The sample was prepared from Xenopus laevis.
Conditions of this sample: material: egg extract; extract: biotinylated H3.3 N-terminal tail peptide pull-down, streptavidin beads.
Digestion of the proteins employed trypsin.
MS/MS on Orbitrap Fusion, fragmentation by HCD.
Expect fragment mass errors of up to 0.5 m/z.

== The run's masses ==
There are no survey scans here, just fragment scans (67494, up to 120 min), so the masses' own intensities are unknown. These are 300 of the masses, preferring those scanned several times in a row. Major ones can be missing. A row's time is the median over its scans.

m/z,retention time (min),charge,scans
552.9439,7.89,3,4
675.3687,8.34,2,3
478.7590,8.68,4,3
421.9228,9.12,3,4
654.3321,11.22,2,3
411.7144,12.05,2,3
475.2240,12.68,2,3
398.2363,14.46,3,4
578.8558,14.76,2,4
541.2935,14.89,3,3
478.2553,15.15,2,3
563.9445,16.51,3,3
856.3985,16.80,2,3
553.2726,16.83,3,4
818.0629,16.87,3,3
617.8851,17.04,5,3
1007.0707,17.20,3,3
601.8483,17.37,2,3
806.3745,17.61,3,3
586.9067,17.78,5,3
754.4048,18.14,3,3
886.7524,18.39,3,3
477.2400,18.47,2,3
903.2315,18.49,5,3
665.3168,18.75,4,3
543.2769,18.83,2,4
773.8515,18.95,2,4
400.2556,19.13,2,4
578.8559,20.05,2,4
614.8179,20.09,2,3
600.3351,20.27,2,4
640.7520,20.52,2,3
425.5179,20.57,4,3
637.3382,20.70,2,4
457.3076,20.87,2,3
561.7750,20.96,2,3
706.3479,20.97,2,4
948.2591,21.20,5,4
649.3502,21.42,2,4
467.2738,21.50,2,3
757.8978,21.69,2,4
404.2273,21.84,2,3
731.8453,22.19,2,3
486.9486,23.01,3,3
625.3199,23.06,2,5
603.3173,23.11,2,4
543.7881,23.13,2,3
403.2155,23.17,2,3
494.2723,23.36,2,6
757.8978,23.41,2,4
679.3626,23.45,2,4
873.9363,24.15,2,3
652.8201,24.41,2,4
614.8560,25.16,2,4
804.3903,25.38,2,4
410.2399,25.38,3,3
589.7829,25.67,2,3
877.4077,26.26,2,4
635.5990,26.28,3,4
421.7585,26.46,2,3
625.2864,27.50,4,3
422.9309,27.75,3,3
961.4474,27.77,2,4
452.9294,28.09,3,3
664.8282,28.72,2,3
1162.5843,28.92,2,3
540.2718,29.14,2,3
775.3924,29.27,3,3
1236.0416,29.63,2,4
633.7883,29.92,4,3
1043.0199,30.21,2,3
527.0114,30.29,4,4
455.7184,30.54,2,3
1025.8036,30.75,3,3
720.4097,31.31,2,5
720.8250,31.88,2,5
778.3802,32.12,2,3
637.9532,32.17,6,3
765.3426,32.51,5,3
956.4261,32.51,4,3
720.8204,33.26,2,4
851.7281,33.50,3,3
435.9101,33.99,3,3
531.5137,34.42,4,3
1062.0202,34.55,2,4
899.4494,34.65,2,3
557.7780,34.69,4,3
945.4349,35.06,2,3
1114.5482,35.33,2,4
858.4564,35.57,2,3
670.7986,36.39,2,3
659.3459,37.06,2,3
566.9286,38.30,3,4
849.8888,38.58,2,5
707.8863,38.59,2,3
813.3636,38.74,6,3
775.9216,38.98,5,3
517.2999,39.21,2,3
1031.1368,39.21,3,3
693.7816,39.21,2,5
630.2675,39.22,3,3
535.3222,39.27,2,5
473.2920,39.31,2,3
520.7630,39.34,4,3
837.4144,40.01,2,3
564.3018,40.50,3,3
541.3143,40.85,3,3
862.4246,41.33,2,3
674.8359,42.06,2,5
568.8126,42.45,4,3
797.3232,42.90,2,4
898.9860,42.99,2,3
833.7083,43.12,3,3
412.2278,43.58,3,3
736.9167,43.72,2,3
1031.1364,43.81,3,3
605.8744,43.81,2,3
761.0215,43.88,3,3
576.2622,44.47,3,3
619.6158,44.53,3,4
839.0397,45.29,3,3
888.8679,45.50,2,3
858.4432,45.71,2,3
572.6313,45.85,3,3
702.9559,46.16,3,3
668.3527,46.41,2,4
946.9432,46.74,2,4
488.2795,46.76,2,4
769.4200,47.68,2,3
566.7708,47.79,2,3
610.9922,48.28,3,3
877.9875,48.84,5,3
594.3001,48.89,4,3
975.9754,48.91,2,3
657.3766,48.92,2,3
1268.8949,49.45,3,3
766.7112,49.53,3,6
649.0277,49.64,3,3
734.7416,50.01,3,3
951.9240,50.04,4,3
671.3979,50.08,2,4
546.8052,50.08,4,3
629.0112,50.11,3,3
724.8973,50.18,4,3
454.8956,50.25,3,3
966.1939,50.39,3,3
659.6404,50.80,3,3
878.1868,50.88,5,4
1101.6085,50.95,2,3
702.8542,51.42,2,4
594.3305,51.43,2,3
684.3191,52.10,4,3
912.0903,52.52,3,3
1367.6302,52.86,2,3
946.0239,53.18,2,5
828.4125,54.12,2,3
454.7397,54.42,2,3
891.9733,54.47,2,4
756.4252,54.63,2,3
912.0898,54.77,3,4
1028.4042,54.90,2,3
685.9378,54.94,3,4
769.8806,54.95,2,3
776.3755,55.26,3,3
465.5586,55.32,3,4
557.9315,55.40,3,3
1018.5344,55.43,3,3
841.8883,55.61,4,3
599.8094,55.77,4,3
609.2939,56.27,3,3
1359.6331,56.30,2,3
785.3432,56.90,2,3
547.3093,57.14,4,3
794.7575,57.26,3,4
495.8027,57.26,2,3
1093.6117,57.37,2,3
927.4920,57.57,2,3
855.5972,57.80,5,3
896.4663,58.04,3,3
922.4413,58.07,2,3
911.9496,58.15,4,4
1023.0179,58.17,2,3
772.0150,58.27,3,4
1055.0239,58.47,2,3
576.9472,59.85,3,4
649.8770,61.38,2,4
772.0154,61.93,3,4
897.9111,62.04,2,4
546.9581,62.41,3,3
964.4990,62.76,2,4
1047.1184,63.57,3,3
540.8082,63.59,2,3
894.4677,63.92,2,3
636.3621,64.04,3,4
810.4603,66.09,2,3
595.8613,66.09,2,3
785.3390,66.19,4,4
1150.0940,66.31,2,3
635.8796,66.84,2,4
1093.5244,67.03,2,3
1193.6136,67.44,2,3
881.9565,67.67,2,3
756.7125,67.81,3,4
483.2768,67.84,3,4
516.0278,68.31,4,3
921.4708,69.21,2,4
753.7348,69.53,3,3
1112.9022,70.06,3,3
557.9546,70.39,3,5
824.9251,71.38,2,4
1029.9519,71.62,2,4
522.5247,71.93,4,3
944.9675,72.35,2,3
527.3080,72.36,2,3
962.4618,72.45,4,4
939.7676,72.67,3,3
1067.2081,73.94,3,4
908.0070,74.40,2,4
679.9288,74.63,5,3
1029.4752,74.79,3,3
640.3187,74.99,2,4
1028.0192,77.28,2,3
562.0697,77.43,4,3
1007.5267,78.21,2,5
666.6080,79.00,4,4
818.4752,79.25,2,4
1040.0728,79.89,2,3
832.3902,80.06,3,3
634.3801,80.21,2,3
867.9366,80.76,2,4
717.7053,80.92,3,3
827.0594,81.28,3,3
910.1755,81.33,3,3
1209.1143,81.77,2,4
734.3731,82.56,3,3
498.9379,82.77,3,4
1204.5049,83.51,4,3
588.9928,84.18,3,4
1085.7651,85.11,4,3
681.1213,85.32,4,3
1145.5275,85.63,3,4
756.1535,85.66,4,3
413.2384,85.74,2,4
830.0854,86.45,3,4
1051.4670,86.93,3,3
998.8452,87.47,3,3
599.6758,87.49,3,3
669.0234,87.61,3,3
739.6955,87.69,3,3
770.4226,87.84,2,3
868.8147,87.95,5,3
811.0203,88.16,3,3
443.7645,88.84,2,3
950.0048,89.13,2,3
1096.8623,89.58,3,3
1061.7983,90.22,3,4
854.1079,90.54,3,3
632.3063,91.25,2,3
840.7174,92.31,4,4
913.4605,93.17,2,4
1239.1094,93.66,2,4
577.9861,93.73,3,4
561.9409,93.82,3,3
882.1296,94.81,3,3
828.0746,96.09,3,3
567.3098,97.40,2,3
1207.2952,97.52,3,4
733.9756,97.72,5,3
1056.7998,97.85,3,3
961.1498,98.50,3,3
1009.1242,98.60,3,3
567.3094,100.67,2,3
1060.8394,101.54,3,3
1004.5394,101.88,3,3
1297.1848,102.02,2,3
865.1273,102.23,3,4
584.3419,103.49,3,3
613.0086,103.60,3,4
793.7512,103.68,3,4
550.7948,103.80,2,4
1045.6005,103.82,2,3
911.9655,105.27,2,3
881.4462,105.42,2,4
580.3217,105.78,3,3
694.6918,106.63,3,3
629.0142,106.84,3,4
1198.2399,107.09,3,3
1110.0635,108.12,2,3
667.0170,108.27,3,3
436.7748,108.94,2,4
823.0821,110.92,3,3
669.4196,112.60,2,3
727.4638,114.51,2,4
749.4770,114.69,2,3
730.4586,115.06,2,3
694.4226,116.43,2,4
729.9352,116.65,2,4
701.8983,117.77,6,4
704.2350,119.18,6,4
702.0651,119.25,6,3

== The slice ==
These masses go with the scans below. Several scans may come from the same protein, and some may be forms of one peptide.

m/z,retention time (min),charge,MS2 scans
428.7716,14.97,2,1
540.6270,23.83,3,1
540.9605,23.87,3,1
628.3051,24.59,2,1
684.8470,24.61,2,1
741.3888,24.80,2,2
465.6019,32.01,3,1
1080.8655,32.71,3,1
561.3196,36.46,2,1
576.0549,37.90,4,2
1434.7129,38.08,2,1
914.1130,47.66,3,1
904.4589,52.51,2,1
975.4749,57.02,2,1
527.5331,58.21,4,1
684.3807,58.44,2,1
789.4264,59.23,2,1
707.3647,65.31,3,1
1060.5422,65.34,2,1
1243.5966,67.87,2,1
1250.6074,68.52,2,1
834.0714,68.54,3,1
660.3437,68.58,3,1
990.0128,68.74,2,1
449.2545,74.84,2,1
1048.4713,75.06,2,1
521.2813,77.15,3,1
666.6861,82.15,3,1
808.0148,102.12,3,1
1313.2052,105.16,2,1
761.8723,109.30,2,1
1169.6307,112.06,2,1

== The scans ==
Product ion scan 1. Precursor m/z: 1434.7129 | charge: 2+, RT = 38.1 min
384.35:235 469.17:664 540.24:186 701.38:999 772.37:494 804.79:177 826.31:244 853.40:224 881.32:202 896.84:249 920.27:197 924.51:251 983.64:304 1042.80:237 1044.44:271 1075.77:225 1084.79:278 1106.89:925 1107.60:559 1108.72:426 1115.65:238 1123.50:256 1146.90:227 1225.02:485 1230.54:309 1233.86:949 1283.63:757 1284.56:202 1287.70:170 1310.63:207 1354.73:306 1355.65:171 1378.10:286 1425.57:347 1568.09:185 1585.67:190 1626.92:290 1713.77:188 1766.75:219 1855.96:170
Candidate: LASMPSGGAVAAAASGGSAAPAAGGSAAPAEEKK, very likely
From: Large ribosomal subunit protein P2 (rplp2.L, Q0IHG1)
Peak labels:
mz,ion
701.38,y6 or b8
772.37,b9 or y7
826.31,y8-NH3
853.40,b10-H2O
924.51,b11-H2O
1044.44,y11
1075.77,y26-H2O(2+)
1084.79,y26(2+) or b13
1115.65,y12
1233.86,y30(2+)
1283.63,y14
1284.56,y14 13C
1354.73,y15
1355.65,y15 13C
1378.10,y33(2+)
1585.67,b20
1626.92,y19
1713.77,y20
1766.75,y21-H2O
1855.96,y22

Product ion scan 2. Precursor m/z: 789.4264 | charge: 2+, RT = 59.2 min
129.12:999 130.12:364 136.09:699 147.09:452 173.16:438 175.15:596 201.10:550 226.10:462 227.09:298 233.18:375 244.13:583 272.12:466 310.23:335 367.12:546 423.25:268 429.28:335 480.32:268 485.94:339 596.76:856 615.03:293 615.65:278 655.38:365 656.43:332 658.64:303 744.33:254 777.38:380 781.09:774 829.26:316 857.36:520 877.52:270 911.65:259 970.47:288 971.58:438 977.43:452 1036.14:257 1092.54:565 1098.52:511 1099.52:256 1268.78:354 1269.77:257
Candidate: RNAAEAMLLQLGYK, near certain
From: Double-stranded RNA-binding protein Staufen homolog 2 (stau2.L, A0A8J1KVT6)
Peak labels:
mz,ion
129.12,a1
136.09,Y immonium
147.09,y1
310.23,y2
367.12,y3
429.28,b8(2+)
480.32,y4
485.94,b9(2+)
744.33,b7
857.36,b8
970.47,b9
1098.52,b10
1099.52,b10 13C
1268.78,b12
1269.77,b12 13C

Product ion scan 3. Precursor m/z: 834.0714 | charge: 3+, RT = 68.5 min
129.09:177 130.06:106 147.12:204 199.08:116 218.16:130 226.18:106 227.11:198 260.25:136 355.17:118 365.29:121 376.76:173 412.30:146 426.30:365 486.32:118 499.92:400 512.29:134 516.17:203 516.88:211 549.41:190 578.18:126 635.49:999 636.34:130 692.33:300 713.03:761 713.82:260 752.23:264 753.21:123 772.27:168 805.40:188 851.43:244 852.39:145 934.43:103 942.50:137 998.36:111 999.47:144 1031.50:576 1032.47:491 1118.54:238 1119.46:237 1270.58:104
Candidate: SQDHFHVFVGDLSPEITTDDIK, near certain
From: a variant or close relative of RRM domain-containing protein (XELAEV_18020360mg, A0A974HQY0)
Peak labels:
mz,ion
129.09,y1-H2O
147.12,y1
199.08,b2-NH3
260.25,y2
376.76,b6(2+)
426.30,b7(2+)
499.92,b8(2+)
516.17,y9(2+)
549.41,b9(2+)
635.49,b11(2+)
692.33,y6
752.23,b6 or y14(2+)
805.40,y7
851.43,b7
852.39,b7 13C
934.43,y8
998.36,b8
1031.50,y9
1118.54,y10

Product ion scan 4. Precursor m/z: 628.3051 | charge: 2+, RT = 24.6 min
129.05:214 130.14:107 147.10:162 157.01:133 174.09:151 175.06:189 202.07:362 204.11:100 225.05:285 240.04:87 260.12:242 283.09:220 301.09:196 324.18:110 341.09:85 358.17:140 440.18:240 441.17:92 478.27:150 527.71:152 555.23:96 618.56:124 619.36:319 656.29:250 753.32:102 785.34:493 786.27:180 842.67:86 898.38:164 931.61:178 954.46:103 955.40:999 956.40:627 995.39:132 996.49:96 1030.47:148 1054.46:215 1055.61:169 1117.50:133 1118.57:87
Candidate: NSVGIETDQHR, near certain
From: Large ribosomal subunit protein P2 (rplp2.L, Q0IHG1)
Peak labels:
mz,ion
157.01,y1-H2O
174.09,a2
175.06,y1
202.07,b2
283.09,b3-H2O
301.09,b3
341.09,b4-NH3
358.17,b4
440.18,y3
441.17,y3 13C
478.27,y8(2+)
527.71,y9(2+)
555.23,y4
619.36,p-H2O(2+)
656.29,y5
785.34,y6
786.27,y6 13C
898.38,y7
955.40,y8
956.40,y8 13C
1054.46,y9
1055.61,y9 13C

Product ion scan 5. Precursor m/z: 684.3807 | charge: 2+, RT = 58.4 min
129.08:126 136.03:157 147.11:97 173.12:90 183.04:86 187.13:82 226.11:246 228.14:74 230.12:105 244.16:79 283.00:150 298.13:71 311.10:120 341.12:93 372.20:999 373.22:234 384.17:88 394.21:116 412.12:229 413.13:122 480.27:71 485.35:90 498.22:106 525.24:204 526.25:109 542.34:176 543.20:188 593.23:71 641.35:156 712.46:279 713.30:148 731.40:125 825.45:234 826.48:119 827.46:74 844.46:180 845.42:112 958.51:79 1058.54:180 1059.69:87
Candidate: EADNLIAVGIPQK, near certain
From: a variant or close relative of Proteasome activator complex subunit 1 (psme1.L, Q640X8)
Peak labels:
mz,ion
129.08,y1-H2O
147.11,y1
173.12,a2
183.04,b2-H2O
298.13,b3-H2O
372.20,y3
373.22,y3 13C
412.12,b4-H2O
485.35,y4
525.24,b5-H2O or y5-NH3
542.34,y5
543.20,b5
641.35,y6
712.46,y7
713.30,y7 13C
825.45,y8

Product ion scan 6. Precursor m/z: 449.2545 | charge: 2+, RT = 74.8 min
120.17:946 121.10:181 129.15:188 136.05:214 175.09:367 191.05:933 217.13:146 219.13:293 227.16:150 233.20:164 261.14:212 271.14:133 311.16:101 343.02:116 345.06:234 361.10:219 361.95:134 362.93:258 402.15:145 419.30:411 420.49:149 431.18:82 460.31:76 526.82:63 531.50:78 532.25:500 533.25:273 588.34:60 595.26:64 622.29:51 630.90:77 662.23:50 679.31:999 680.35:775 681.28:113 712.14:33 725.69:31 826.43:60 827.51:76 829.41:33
Candidate: AFFLMLR, near certain
From: LOC431931 protein (LOC431931, Q6NRA9)
Peak labels:
mz,ion
120.17,F immonium
175.09,y1
191.05,a2
219.13,b2
271.14,y2-NH3
402.15,y3-NH3
419.30,y3
420.49,y3 13C
532.25,y4
662.23,y5-NH3
679.31,y5
826.43,y6

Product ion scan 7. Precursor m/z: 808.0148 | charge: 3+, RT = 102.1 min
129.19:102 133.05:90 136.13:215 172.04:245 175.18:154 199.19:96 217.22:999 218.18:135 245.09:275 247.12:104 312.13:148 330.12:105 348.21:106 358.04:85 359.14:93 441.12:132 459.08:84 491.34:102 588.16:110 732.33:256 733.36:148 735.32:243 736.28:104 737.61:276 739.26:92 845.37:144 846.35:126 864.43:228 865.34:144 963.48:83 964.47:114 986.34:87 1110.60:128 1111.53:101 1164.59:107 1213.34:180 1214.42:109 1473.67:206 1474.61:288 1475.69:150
Candidate: MIMDTAGNDPYCFVEFFEHR, near certain
From: RRM domain-containing protein (XELAEV_18020360mg, A0A974HQY0)
Peak labels:
mz,ion
136.13,Y immonium
175.18,y1
217.22,a2
245.09,b2
312.13,y2
348.21,a3
358.04,b3-H2O
441.12,y3
491.34,b4
588.16,y4
735.32,y5
736.28,y5 13C
737.61,y11(2+)
864.43,y6
865.34,y6 13C
963.48,y7
1110.60,y8
1111.53,y8 13C
1213.34,y9
1214.42,y9 13C
1473.67,y11

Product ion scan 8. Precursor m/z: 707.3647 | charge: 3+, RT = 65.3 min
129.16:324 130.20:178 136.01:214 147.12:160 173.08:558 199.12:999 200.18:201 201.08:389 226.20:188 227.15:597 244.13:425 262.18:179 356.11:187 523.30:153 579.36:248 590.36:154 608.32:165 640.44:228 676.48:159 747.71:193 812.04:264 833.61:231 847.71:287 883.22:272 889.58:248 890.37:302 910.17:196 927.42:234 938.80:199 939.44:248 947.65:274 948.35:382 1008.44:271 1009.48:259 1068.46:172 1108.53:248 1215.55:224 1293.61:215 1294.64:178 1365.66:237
Candidate: LLEAAEEAGEVENIEKFTK, near certain
From: Flap endonuclease 1-A (fen1-a, P70040)
Peak labels:
mz,ion
129.16,y1-H2O
147.12,y1
199.12,a2
227.15,b2
262.18,y4(2+)
356.11,b3
523.30,y4
747.71,y13(2+)
812.04,y14(2+)
847.71,y15(2+)
883.22,y16(2+)
947.65,y17(2+)
1008.44,y8
1293.61,y11
1294.64,y11 13C

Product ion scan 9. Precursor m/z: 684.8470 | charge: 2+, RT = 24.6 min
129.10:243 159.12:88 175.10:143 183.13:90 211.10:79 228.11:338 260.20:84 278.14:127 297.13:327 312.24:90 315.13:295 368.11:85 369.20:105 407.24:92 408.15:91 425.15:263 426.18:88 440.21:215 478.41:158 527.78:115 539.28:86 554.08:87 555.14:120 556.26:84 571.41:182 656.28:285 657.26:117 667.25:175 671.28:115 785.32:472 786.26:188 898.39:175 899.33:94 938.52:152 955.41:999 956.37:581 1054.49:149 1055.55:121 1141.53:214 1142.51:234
Against scan 4, this peptide measures about 113.08 Da heavier. Recurring here: scan 4's y4, y5, y6, y7, y8, y8(2+), y9 and y9(2+). Shifted by that mass: scan 4's b2 to 315.13 (b3 here).
Candidate: LNSVGIETDQHR, near certain
From: Large ribosomal subunit protein P2 (rplp2.L, Q0IHG1)
Peak labels:
mz,ion
175.10,y1
211.10,b2-NH3
228.11,b2
297.13,b3-H2O
312.24,y2
315.13,b3
440.21,y3
478.41,y8(2+)
527.78,y9(2+)
555.14,y4
571.41,y10(2+)
656.28,y5
657.26,y5 13C
785.32,y6
786.26,y6 13C
898.39,y7
899.33,y7 13C
955.41,y8
956.37,y8 13C
1054.49,y9
1055.55,y9 13C
1141.53,y10

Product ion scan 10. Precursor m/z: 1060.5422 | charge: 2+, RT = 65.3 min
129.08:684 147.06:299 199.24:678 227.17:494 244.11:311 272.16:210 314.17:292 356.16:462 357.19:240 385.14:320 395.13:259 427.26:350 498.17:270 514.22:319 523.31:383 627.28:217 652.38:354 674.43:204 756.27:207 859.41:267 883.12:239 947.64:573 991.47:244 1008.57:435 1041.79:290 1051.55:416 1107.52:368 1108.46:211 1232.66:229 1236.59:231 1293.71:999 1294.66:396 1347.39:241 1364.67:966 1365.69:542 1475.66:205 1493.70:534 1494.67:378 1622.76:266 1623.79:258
The same neutral mass as scan 8, at another charge and at about the same time. The peaks in common include that scan's b2, b3, y1, y4, y8, y11, y16(2+) and y17(2+).
Candidate: LLEAAEEAGEVENIEKFTK, near certain
From: Flap endonuclease 1-A (fen1-a, P70040)
Peak labels:
mz,ion
129.08,y1-H2O
147.06,y1
199.24,a2
227.17,b2
356.16,b3
395.13,y3
427.26,b4
498.17,b5
523.31,y4
627.28,b6
652.38,y5
756.27,b7
883.12,y16(2+)
947.64,y17(2+)
991.47,y8-NH3
1008.57,y8
1051.55,p-H2O(2+)
1107.52,y9
1108.46,y9 13C
1236.59,y10
1293.71,y11
1294.66,y11 13C
1364.67,y12
1365.69,y12 13C
1475.66,y13-H2O
1493.70,y13
1494.67,y13 13C
1622.76,y14
1623.79,y14 13C

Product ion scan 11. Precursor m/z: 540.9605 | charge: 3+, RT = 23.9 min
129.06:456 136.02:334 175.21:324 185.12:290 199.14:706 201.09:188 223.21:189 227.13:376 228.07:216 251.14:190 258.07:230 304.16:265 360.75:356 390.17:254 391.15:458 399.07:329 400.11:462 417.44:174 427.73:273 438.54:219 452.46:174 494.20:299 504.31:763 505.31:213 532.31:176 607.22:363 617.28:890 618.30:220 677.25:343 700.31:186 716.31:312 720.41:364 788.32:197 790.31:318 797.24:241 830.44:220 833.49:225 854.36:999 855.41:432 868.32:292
Candidate: KEKEPEYVLLSER picked at isotope +1, near certain
From: Double-stranded RNA-binding protein Staufen homolog 2 (stau2.L, A0A8J1KVT6)
Peak labels:
mz,ion
136.02,Y immonium
175.21,y1
258.07,b2
304.16,y2
391.15,y3
504.31,y4
505.31,y4 13C
617.28,y5
618.30,y5 13C
716.31,y6

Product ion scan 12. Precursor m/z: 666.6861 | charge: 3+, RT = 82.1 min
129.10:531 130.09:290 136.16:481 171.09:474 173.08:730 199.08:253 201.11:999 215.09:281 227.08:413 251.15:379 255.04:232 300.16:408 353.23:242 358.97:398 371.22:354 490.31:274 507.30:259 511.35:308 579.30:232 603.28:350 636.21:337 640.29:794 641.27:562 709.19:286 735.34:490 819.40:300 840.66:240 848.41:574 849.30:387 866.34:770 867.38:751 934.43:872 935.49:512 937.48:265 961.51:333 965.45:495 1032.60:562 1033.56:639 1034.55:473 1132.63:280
Candidate: HLFLEPEVVDTDITELK, near certain
From: Flap endonuclease 1-A (fen1-a, P70040)
Peak labels:
mz,ion
129.10,y1-H2O
251.15,b2
490.31,y4
511.35,b4
603.28,y5
640.29,b5
819.40,y7
848.41,b7-H2O
849.30,b7-H2O 13C
866.34,b7
934.43,y8
935.49,y8 13C
937.48,a8
965.45,b8
1033.56,y9
1034.55,y9 13C
1132.63,y10

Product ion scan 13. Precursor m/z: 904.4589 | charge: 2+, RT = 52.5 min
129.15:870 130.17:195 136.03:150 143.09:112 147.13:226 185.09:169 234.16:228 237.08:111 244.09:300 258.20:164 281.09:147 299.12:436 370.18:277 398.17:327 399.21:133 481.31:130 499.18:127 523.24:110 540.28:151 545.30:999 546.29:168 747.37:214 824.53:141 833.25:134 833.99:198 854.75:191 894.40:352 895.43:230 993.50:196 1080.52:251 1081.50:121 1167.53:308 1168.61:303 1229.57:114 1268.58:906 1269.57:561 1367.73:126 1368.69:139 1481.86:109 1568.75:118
Candidate: AAPSNVTSSVFSDPTISK, near certain
From: Small ribosomal subunit protein uS7m (mrps7, Q6DDY9)
Peak labels:
mz,ion
129.15,y1-H2O
143.09,b2
147.13,y1
234.16,y2
299.12,a4
523.24,b6-NH3
540.28,b6
545.30,y5
546.29,y5 13C
747.37,y7
824.53,y16-H2O(2+)
833.25,y16(2+)
894.40,y8
993.50,y9
1080.52,y10
1081.50,y10 13C
1167.53,y11
1268.58,y12
1269.57,y12 13C
1367.73,y13
1481.86,y14
1568.75,y15

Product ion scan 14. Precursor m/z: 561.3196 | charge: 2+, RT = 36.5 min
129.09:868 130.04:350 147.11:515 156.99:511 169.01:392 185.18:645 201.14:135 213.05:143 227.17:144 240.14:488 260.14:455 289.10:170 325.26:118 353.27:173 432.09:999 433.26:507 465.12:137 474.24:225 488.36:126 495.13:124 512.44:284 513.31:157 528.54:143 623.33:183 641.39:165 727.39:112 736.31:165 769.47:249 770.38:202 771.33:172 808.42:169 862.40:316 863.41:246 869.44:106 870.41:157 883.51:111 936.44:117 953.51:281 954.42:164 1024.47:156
Candidate: PAAIKEHDIK, near certain
From: Flap endonuclease 1-A (fen1-a, P70040) (or a close relative)
Peak labels:
mz,ion
129.09,y1-H2O
147.11,y1
169.01,b2
240.14,b3
260.14,y2
325.26,a4
353.27,b4
488.36,b9(2+)
623.33,y5-H2O
641.39,y5
769.47,y6
862.40,b8
936.44,y8-NH3
953.51,y8
954.42,y8 13C
1024.47,y9

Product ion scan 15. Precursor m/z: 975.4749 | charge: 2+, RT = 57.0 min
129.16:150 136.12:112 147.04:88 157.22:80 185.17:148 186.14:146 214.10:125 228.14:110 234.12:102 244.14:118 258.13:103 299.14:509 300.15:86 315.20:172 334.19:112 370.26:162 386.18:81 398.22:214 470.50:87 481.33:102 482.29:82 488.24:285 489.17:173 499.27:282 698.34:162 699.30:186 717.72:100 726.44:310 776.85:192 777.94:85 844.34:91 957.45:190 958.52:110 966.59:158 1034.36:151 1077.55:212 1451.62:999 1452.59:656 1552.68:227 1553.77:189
Candidate: ALNVTPNYSQEAEDALSK, very likely
From: LOC431931 protein (LOC431931, Q6NRA9)
Peak labels:
mz,ion
129.16,y1-H2O
136.12,Y immonium
147.04,y1
157.22,a2
185.17,b2
234.12,y2
299.14,b3
370.26,a4
398.22,b4
481.33,b5-H2O
499.27,b5
726.44,y13(2+)
776.85,y14(2+)
844.34,y8-H2O
966.59,p-H2O(2+)
1077.55,y10
1451.62,y13
1452.59,y13 13C
1552.68,y14
1553.77,y14 13C

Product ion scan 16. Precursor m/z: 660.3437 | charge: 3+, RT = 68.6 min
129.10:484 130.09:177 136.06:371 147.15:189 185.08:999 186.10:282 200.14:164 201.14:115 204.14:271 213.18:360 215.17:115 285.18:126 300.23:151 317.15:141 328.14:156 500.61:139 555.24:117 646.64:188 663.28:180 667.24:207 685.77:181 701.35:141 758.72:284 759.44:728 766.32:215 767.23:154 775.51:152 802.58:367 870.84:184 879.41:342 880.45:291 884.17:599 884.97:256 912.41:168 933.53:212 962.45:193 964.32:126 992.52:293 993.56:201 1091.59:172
Candidate: IVYSPEEAKDIASQMIGK, near certain
From: Succinate--CoA ligase [ADP-forming] subunit beta, mitochondrial (SUCLA2, A0A974DPA3)
Peak labels:
mz,ion
129.10,y1-H2O
136.06,Y immonium
147.15,y1
185.08,a2
204.14,y2
213.18,b2
300.23,y3-NH3
317.15,y3
663.28,y6
701.35,y13-H2O(2+)
758.72,y14(2+)
766.32,b14(2+)
802.58,y15(2+)
879.41,b16-H2O(2+)
884.17,y16(2+)
933.53,y17(2+)
962.45,y9

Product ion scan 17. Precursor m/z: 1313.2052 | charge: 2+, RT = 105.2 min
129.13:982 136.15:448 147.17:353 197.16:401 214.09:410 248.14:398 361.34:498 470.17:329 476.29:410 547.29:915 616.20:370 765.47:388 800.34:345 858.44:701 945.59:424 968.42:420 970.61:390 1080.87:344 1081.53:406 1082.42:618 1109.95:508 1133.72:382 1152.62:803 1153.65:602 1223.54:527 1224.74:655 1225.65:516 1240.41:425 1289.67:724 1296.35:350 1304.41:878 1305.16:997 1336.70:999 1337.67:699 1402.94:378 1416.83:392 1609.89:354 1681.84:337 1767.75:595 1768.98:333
Candidate: MRYVAAYLLAALGGTESPTIADLTK, near certain
From: Large ribosomal subunit protein P2 (rplp2.L, Q0IHG1)
Peak labels:
mz,ion
129.13,y1-H2O
136.15,Y immonium
147.17,y1
248.14,y2
361.34,y3
476.29,y4
547.29,y5
858.44,y8
945.59,y9
968.42,b8
1081.53,b9
1152.62,b10
1153.65,b10 13C
1223.54,b11
1289.67,y13
1304.41,p-H2O(2+)
1305.16,p-NH3(2+)
1336.70,b12
1337.67,b12 13C
1767.75,b17

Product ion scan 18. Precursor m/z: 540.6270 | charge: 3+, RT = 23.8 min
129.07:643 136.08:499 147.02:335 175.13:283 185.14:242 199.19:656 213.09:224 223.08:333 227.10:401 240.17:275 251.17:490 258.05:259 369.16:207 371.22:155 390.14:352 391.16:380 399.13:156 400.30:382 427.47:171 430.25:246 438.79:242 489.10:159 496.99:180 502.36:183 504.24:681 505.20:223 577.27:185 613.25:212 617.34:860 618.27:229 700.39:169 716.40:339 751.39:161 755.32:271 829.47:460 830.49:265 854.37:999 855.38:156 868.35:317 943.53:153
Candidate: KEKEPEYVLLSER, near certain
From: Double-stranded RNA-binding protein Staufen homolog 2 (stau2.L, A0A8J1KVT6)
Peak labels:
mz,ion
136.08,Y immonium
175.13,y1
240.17,b2-H2O
258.05,b2 or b4(2+)
369.16,b3-NH3
371.22,b6(2+)
391.16,y3
502.36,b8(2+)
504.24,y4
505.20,y4 13C
617.34,y5
618.27,y5 13C
716.40,y6

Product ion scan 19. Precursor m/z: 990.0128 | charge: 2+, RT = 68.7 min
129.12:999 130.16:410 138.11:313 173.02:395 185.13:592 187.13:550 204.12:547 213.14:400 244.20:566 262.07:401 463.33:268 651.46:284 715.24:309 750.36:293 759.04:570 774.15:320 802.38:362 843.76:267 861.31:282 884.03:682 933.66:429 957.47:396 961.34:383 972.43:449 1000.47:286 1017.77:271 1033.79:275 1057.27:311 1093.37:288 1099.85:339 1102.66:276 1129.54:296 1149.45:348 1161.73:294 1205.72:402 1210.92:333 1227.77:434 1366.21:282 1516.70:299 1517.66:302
The same neutral mass as scan 16, at another charge and at about the same time. Shared peaks include that scan's b2, y2, y14(2+), y15(2+), y16(2+) and y17(2+).
Candidate: IVYSPEEAKDIASQMIGK, very likely
From: Succinate--CoA ligase [ADP-forming] subunit beta, mitochondrial (SUCLA2, A0A974DPA3)
Peak labels:
mz,ion
129.12,y1-H2O
185.13,a2
204.12,y2
213.14,b2
463.33,b4
750.36,y14-H2O(2+) or y14-NH3(2+)
759.04,y14(2+)
802.38,y15(2+)
861.31,a8
884.03,y16(2+)
933.66,y17(2+)
1000.47,b9-NH3
1017.77,b9
1161.73,y11
1516.70,y14
1517.66,y14 13C

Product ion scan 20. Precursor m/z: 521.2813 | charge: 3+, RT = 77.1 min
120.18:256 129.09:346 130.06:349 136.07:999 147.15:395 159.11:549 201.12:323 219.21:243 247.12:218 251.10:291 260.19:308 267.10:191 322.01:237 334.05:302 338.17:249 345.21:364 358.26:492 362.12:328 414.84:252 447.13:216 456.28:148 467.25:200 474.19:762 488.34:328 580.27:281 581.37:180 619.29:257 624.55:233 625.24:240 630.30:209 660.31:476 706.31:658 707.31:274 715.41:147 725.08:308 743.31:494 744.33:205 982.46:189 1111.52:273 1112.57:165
Candidate: LSLHEYLSMDLLK, near certain
From: Succinate--CoA ligase [ADP-forming] subunit beta, mitochondrial (SUCLA2, A0A974DPA3)
Peak labels:
mz,ion
129.09,y1-H2O
130.06,y1-NH3
136.07,Y immonium
147.15,y1
201.12,b2
260.19,y2
488.34,y4
580.27,b5
619.29,y5
625.24,y10(2+)
706.31,y6
707.31,y6 13C
725.08,y12(2+)
743.31,b6
744.33,b6 13C
982.46,y8
1111.52,y9
1112.57,y9 13C

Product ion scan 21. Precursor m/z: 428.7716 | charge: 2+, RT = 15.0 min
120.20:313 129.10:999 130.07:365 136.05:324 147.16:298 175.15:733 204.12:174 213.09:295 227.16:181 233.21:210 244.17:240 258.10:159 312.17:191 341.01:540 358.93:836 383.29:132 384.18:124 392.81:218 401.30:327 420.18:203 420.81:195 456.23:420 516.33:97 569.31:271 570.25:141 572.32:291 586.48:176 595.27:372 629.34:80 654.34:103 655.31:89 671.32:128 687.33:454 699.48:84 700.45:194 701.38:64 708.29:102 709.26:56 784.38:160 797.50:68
Candidate: RAIDLIR, near certain
From: Flap endonuclease 1-A (fen1-a, P70040) (or a close relative)
Peak labels:
mz,ion
129.10,a1
175.15,y1
383.29,y3-H2O
401.30,y3
456.23,b4
516.33,y4
569.31,b5
629.34,y5
700.45,y6
701.38,y6 13C

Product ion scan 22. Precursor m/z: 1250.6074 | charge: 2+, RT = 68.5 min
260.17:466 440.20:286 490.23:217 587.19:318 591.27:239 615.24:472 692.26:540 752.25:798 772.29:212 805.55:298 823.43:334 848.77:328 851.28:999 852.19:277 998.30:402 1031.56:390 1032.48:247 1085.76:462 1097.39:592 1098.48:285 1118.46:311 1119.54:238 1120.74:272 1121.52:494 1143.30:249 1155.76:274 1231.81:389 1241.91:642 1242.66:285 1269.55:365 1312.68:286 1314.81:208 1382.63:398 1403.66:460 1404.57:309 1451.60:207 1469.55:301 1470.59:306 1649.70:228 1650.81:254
Same neutral mass as scan 3, at another charge and at about the same time. The peaks in common include scan 3's b7, b8, y2, y6, y7, y9 and y10.
Candidate: SQDHFHVFVGDLSPEITTDDIK, near certain
From: a variant or close relative of RRM domain-containing protein (XELAEV_18020360mg, A0A974HQY0)
Peak labels:
mz,ion
260.17,y2
440.20,a4
490.23,y4
587.19,a5
591.27,y5
615.24,b5
692.26,y6
752.25,b6
805.55,y7
823.43,a7
851.28,b7
852.19,b7 13C
998.30,b8
1031.56,y9
1032.48,y9 13C
1085.76,y19(2+)
1097.39,b9
1098.48,b9 13C
1118.46,y10
1119.54,y10 13C
1143.30,y20(2+)
1231.81,y11
1241.91,p-H2O(2+)
1269.55,b11
1382.63,b12
1403.66,y13
1404.57,y13 13C
1451.60,b13-H2O
1469.55,b13
1470.59,b13 13C
1649.70,y15
1650.81,y15 13C

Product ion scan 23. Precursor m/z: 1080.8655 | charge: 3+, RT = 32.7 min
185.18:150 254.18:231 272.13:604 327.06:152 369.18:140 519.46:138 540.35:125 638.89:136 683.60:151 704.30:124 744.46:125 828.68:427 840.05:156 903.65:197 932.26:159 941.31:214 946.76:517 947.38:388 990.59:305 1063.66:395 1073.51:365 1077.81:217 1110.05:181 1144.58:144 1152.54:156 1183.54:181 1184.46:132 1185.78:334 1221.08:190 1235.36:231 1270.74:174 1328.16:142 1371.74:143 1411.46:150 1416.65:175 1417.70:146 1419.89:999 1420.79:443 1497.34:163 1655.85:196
Relative to scan 1, this peptide measures about 372.16 Da heavier. Shifted by that mass, divided by the ion's charge: scan 1's y11 to 1416.65 (y14 here), y14 to 1655.85 (y17 here), y30(2+) to 1419.89 (y33(2+) here).
Candidate: LASMPSGGAVAAAASGGSAAPAAGGSAAPAEEKKDEK, very likely
From: Large ribosomal subunit protein P2 (rplp2.L, Q0IHG1)
Peak labels:
mz,ion
185.18,b2
254.18,b3-H2O
272.13,b3
519.46,y4
744.46,y15(2+) or a9
828.68,y17(2+)
946.76,y33(3+)
990.59,y34(3+)
1073.51,y9
1144.58,y10
1185.78,y27(2+)
1235.36,y28(2+)
1270.74,y29(2+)
1416.65,y14
1417.70,y14 13C
1419.89,y33(2+)
1655.85,y17

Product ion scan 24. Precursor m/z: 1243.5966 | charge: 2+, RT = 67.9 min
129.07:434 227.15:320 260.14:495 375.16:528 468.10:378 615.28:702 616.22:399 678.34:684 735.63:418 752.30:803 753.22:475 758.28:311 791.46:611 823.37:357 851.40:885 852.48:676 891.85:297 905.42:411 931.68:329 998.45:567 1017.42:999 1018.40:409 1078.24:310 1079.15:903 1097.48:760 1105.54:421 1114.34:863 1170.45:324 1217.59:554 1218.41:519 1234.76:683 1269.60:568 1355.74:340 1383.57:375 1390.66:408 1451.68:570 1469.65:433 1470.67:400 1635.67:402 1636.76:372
Candidate: SQDHFHVFVGDLSPEISTDDIK, near certain
From: RRM domain-containing protein (XELAEV_18020360mg, A0A974HQY0)
Peak labels:
mz,ion
129.07,y1-H2O
260.14,y2
375.16,y3
468.10,b4
615.28,b5
678.34,y6
752.30,b6
753.22,b6 13C
791.46,y7
823.37,a7
851.40,b7
998.45,b8
1017.42,y9
1018.40,y9 13C
1097.48,b9
1217.59,y11
1218.41,y11 13C
1234.76,p-H2O(2+)
1269.60,b11
1451.68,b13-H2O
1469.65,b13
1470.67,b13 13C
1635.67,y15
1636.76,y15 13C

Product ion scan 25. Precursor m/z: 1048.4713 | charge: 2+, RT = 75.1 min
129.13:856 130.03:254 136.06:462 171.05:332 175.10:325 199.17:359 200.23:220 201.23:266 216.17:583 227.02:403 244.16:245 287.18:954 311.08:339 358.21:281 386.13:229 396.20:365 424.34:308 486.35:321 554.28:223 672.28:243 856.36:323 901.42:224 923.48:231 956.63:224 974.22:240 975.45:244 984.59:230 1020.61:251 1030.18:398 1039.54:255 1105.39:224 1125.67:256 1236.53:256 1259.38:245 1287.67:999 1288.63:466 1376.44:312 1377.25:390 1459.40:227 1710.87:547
Candidate: not identified

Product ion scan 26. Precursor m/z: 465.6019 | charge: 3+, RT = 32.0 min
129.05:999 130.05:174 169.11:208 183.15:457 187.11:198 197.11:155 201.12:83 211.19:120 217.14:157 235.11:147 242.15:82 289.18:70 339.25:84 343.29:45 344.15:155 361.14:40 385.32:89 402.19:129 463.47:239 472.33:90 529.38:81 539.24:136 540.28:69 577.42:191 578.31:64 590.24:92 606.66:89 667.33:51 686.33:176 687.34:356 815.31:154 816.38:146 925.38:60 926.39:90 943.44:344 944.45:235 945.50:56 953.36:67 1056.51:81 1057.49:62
Candidate: KLPIQEFHLNR, near certain
From: Flap endonuclease 1-A (fen1-a, P70040) (or a close relative)
Peak labels:
mz,ion
242.15,b2
289.18,y2
339.25,b3
344.15,y5(2+)
385.32,y9(3+) or y3-NH3
402.19,y3
472.33,y7(2+)
539.24,y4
577.42,y9(2+)
686.33,y5
815.31,y6
925.38,y7-H2O
926.39,y7-NH3
943.44,y7
944.45,y7 13C
1056.51,y8
1057.49,y8 13C

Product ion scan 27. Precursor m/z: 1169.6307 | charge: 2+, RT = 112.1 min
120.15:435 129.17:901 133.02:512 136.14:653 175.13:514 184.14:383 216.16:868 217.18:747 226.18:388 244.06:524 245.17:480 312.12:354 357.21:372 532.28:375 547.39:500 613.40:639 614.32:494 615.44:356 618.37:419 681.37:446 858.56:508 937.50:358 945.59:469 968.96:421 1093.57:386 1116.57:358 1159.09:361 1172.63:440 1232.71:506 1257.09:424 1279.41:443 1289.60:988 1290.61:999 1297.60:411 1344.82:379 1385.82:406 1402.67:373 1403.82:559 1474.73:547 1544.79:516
Relative to scan 17, the neutral mass is about 287.15 Da lighter. Shared peaks include scan 17's y5, y8, y9 and y13. Moved by the same mass: that scan's b8 to 681.37 (b6 here).
Candidate: YVAAYLLAALGGTESPTIADLTK, very likely
From: Large ribosomal subunit protein P2 (rplp2.L, Q0IHG1)
Peak labels:
mz,ion
129.17,y1-H2O
547.39,y5
681.37,b6
858.56,y8
945.59,y9
1232.71,y12
1289.60,y13
1290.61,y13 13C
1402.67,y14
1544.79,y16

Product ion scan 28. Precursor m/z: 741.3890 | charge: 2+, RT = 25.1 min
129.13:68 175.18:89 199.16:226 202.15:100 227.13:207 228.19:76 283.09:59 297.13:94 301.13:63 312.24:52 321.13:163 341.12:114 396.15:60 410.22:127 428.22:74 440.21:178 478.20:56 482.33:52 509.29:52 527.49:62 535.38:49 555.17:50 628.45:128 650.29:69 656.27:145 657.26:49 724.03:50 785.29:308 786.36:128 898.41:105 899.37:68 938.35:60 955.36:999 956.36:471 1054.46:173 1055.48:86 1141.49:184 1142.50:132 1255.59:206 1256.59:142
Against scan 9, the neutral mass is about 113.08 Da heavier. Shared peaks include that scan's y4, y5, y6, y7, y8, y8(2+), y9 and y10. Shifted by that mass, divided by the ion's charge: scan 9's b2 to 341.12 (b3 here), b3 to 428.22 (b4 here), y10(2+) to 628.45 (y11(2+) here).
Candidate: ILNSVGIETDQHR, near certain
From: Large ribosomal subunit protein P2 (rplp2.L, Q0IHG1)
Peak labels:
mz,ion
175.18,y1
199.16,a2
227.13,b2
312.24,y2
341.12,b3
410.22,b4-H2O
428.22,b4
440.21,y3
478.20,y8(2+)
509.29,b5-H2O
555.17,y4
628.45,y11(2+)
656.27,y5
657.26,y5 13C
785.29,y6
786.36,y6 13C
898.41,y7
899.37,y7 13C
938.35,y8-NH3
955.36,y8
956.36,y8 13C
1054.46,y9
1055.48,y9 13C
1141.49,y10
1142.50,y10 13C
1255.59,y11
1256.59,y11 13C

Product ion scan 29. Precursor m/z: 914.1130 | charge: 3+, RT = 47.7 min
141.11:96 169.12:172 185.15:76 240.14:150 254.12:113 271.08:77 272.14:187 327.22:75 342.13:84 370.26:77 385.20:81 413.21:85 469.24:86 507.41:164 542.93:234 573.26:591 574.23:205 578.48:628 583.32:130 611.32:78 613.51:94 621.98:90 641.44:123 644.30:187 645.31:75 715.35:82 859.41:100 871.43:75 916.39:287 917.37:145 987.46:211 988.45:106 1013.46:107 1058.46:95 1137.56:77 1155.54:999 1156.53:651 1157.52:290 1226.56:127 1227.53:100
Compared with scan 1, the neutral mass is about 128.09 Da lighter. Shifted by that mass: that scan's y11 to 916.39 (y10 here), y12 to 987.46 (y11 here), y15 to 1226.56 (y14 here).
Candidate: LASMPSGGAVAAAASGGSAAPAAGGSAAPAEEK, very likely
From: Large ribosomal subunit protein P2 (rplp2.L, Q0IHG1)
Peak labels:
mz,ion
185.15,b2
254.12,b3-H2O
272.14,b3
385.20,b4-H2O
507.41,b12(2+)
542.93,b13(2+)
573.26,y5
574.23,y5 13C
578.48,y13(2+) or b14(2+)
621.98,b15(2+)
641.44,b16-H2O(2+)
644.30,y6 or b7
715.35,y7
859.41,y9
871.43,b10
916.39,y10
917.37,y10 13C
987.46,y11
988.45,y11 13C
1013.46,b12
1058.46,y12
1155.54,y13 or b14
1226.56,y14
1227.53,y14 13C

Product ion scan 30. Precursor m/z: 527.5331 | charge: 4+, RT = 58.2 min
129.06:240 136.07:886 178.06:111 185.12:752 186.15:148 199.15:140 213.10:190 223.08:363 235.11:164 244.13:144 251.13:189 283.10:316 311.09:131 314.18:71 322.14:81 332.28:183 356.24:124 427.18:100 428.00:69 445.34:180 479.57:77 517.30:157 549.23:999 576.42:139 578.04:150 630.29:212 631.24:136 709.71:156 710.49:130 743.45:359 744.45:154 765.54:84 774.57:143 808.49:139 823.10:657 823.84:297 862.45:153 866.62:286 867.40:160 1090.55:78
Compared with scan 19, this peptide measures about 128.09 Da heavier. The peaks in common include that scan's b2. Shifted by that mass, divided by the ion's charge: that scan's y2 to 332.28 (y3 here), y14(2+) to 823.10 (y15(2+) here), y15(2+) to 866.62 (y16(2+) here).
Candidate: IVYSPEEAKDIASQMIGKK, near certain
From: Succinate--CoA ligase [ADP-forming] subunit beta, mitochondrial (SUCLA2, A0A974DPA3)
Peak labels:
mz,ion
129.06,y1-H2O
136.07,Y immonium
185.12,a2
213.10,b2
223.08,y4(2+)
314.18,y3-H2O
332.28,y3
445.34,y4
479.57,y9-H2O(2+)
549.23,y15(3+)
576.42,y5
578.04,y16(3+)
709.71,y13(2+)
765.54,y14-H2O(2+)
774.57,y14(2+)
823.10,y15(2+)
862.45,y8
866.62,y16(2+)
1090.55,y10

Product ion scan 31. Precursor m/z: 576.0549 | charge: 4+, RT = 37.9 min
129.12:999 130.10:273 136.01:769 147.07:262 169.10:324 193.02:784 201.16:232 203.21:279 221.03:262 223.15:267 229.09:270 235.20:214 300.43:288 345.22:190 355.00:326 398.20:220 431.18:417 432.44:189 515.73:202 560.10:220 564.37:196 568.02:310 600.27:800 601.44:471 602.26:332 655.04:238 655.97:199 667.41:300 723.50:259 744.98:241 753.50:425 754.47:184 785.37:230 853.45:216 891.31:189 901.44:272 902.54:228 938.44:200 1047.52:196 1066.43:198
Candidate: MVEHGIKPVYVFDGKPPQMK picked at isotope +1, near certain
From: Flap endonuclease 1-A (fen1-a, P70040)
Peak labels:
mz,ion
129.12,y1-H2O
136.01,Y immonium
147.07,y1
203.21,a2
398.20,b7(2+)
568.02,b15(3+)
600.27,y5
667.41,b6
753.50,y13(2+)
785.37,y7
1047.52,y9

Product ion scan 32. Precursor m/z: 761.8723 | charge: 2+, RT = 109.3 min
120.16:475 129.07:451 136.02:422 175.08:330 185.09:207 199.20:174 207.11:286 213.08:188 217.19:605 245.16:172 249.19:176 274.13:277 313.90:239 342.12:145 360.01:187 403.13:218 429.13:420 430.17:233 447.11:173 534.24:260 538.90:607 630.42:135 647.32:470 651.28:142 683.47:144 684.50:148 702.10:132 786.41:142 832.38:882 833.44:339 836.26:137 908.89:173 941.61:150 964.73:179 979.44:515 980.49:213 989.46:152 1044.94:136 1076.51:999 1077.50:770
Candidate: [Gln->pyro-Glu]-QTFSPFGQIMEVR, near certain
From: RRM domain-containing protein (XELAEV_18020360mg, A0A974HQY0)
Peak labels:
mz,ion
120.16,F immonium
175.08,y1
185.09,a2
213.08,b2
274.13,y2
342.12,b3-H2O
360.01,b3
403.13,y3
429.13,b4-H2O
447.11,b4
534.24,y4
538.90,y9(2+)
647.32,y5
832.38,y7
833.44,y7 13C
979.44,y8
980.49,y8 13C
989.46,b9
1076.51,y9
1077.50,y9 13C

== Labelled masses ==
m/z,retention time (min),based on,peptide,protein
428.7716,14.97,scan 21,RAIDLIR,fen1-a (or a close relative)
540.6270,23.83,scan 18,KEKEPEYVLLSER,stau2.L
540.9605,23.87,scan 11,KEKEPEYVLLSER picked at isotope +1,stau2.L
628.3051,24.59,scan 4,NSVGIETDQHR,rplp2.L
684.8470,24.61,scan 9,LNSVGIETDQHR,rplp2.L
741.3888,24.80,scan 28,ILNSVGIETDQHR,rplp2.L
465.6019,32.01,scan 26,KLPIQEFHLNR,fen1-a (or a close relative)
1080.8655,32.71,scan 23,LASMPSGGAVAAAASGGSAAPAAGGSAAPAEEKKDEK,rplp2.L
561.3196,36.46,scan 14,PAAIKEHDIK,fen1-a (or a close relative)
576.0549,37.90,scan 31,MVEHGIKPVYVFDGKPPQMK picked at isotope +1,fen1-a
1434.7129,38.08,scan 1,LASMPSGGAVAAAASGGSAAPAAGGSAAPAEEKK,rplp2.L
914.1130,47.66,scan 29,LASMPSGGAVAAAASGGSAAPAAGGSAAPAEEK,rplp2.L
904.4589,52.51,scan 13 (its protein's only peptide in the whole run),AAPSNVTSSVFSDPTISK,mrps7 (rests on one peptide)
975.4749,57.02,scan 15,ALNVTPNYSQEAEDALSK,LOC431931 protein (Q6NRA9)
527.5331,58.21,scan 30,IVYSPEEAKDIASQMIGKK,SUCLA2
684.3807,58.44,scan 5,EADNLIAVGIPQK,a variant or close relative of psme1.L
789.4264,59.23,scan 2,RNAAEAMLLQLGYK,stau2.L
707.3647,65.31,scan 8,LLEAAEEAGEVENIEKFTK,fen1-a
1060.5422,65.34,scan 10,LLEAAEEAGEVENIEKFTK,fen1-a
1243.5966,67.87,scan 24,SQDHFHVFVGDLSPEISTDDIK,RRM domain-containing protein (A0A974HQY0)
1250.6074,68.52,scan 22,SQDHFHVFVGDLSPEITTDDIK,a variant or close relative of RRM domain-containing protein (A0A974HQY0)
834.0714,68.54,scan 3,SQDHFHVFVGDLSPEITTDDIK,a variant or close relative of RRM domain-containing protein (A0A974HQY0)
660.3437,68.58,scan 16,IVYSPEEAKDIASQMIGK,SUCLA2
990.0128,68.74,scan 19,IVYSPEEAKDIASQMIGK,SUCLA2
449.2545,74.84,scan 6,AFFLMLR,LOC431931 protein (Q6NRA9)
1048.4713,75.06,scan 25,unknown,-
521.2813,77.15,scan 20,LSLHEYLSMDLLK,SUCLA2
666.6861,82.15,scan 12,HLFLEPEVVDTDITELK,fen1-a
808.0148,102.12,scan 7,MIMDTAGNDPYCFVEFFEHR,RRM domain-containing protein (A0A974HQY0)
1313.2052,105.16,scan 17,MRYVAAYLLAALGGTESPTIADLTK,rplp2.L
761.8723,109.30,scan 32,[Gln->pyro-Glu]-QTFSPFGQIMEVR,RRM domain-containing protein (A0A974HQY0)
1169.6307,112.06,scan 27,YVAAYLLAALGGTESPTIADLTK,rplp2.L

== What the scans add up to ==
- Scans 1, 4, 9, 17, 23, 27, 28 and 29: 8 peptides of Large ribosomal subunit protein P2 (rplp2.L, Q0IHG1). These scans cover residues 1-38 and 62-98 of its 115 residues.
- Scans 2, 11 and 18: 2 peptides of Double-stranded RNA-binding protein Staufen homolog 2 (stau2.L, A0A8J1KVT6). These scans cover residues 431-443 and 474-487 of its 717 residues.
- Scans 3, 7, 22, 24 and 32: 4 peptides of RRM domain-containing protein (XELAEV_18020360mg, A0A974HQY0) or of its close relatives.
- Scans 6 and 15: 2 peptides of LOC431931 protein (LOC431931, Q6NRA9). These scans cover residues 70-76 and 79-96 of its 433 residues.
- Scans 8, 10, 12, 14, 21, 26 and 31: 6 peptides of Flap endonuclease 1-A (fen1-a, P70040). These scans cover residues 15-24, 74-93, 110-128, 201-211, 245-251 and 281-297 of its 382 residues. 3 of the peptides could also come from a close relative.
- Scans 16, 19, 20 and 30: 3 peptides of Succinate--CoA ligase [ADP-forming] subunit beta, mitochondrial (SUCLA2, A0A974DPA3). These scans cover residues 50-62 and 118-136 of its 460 residues.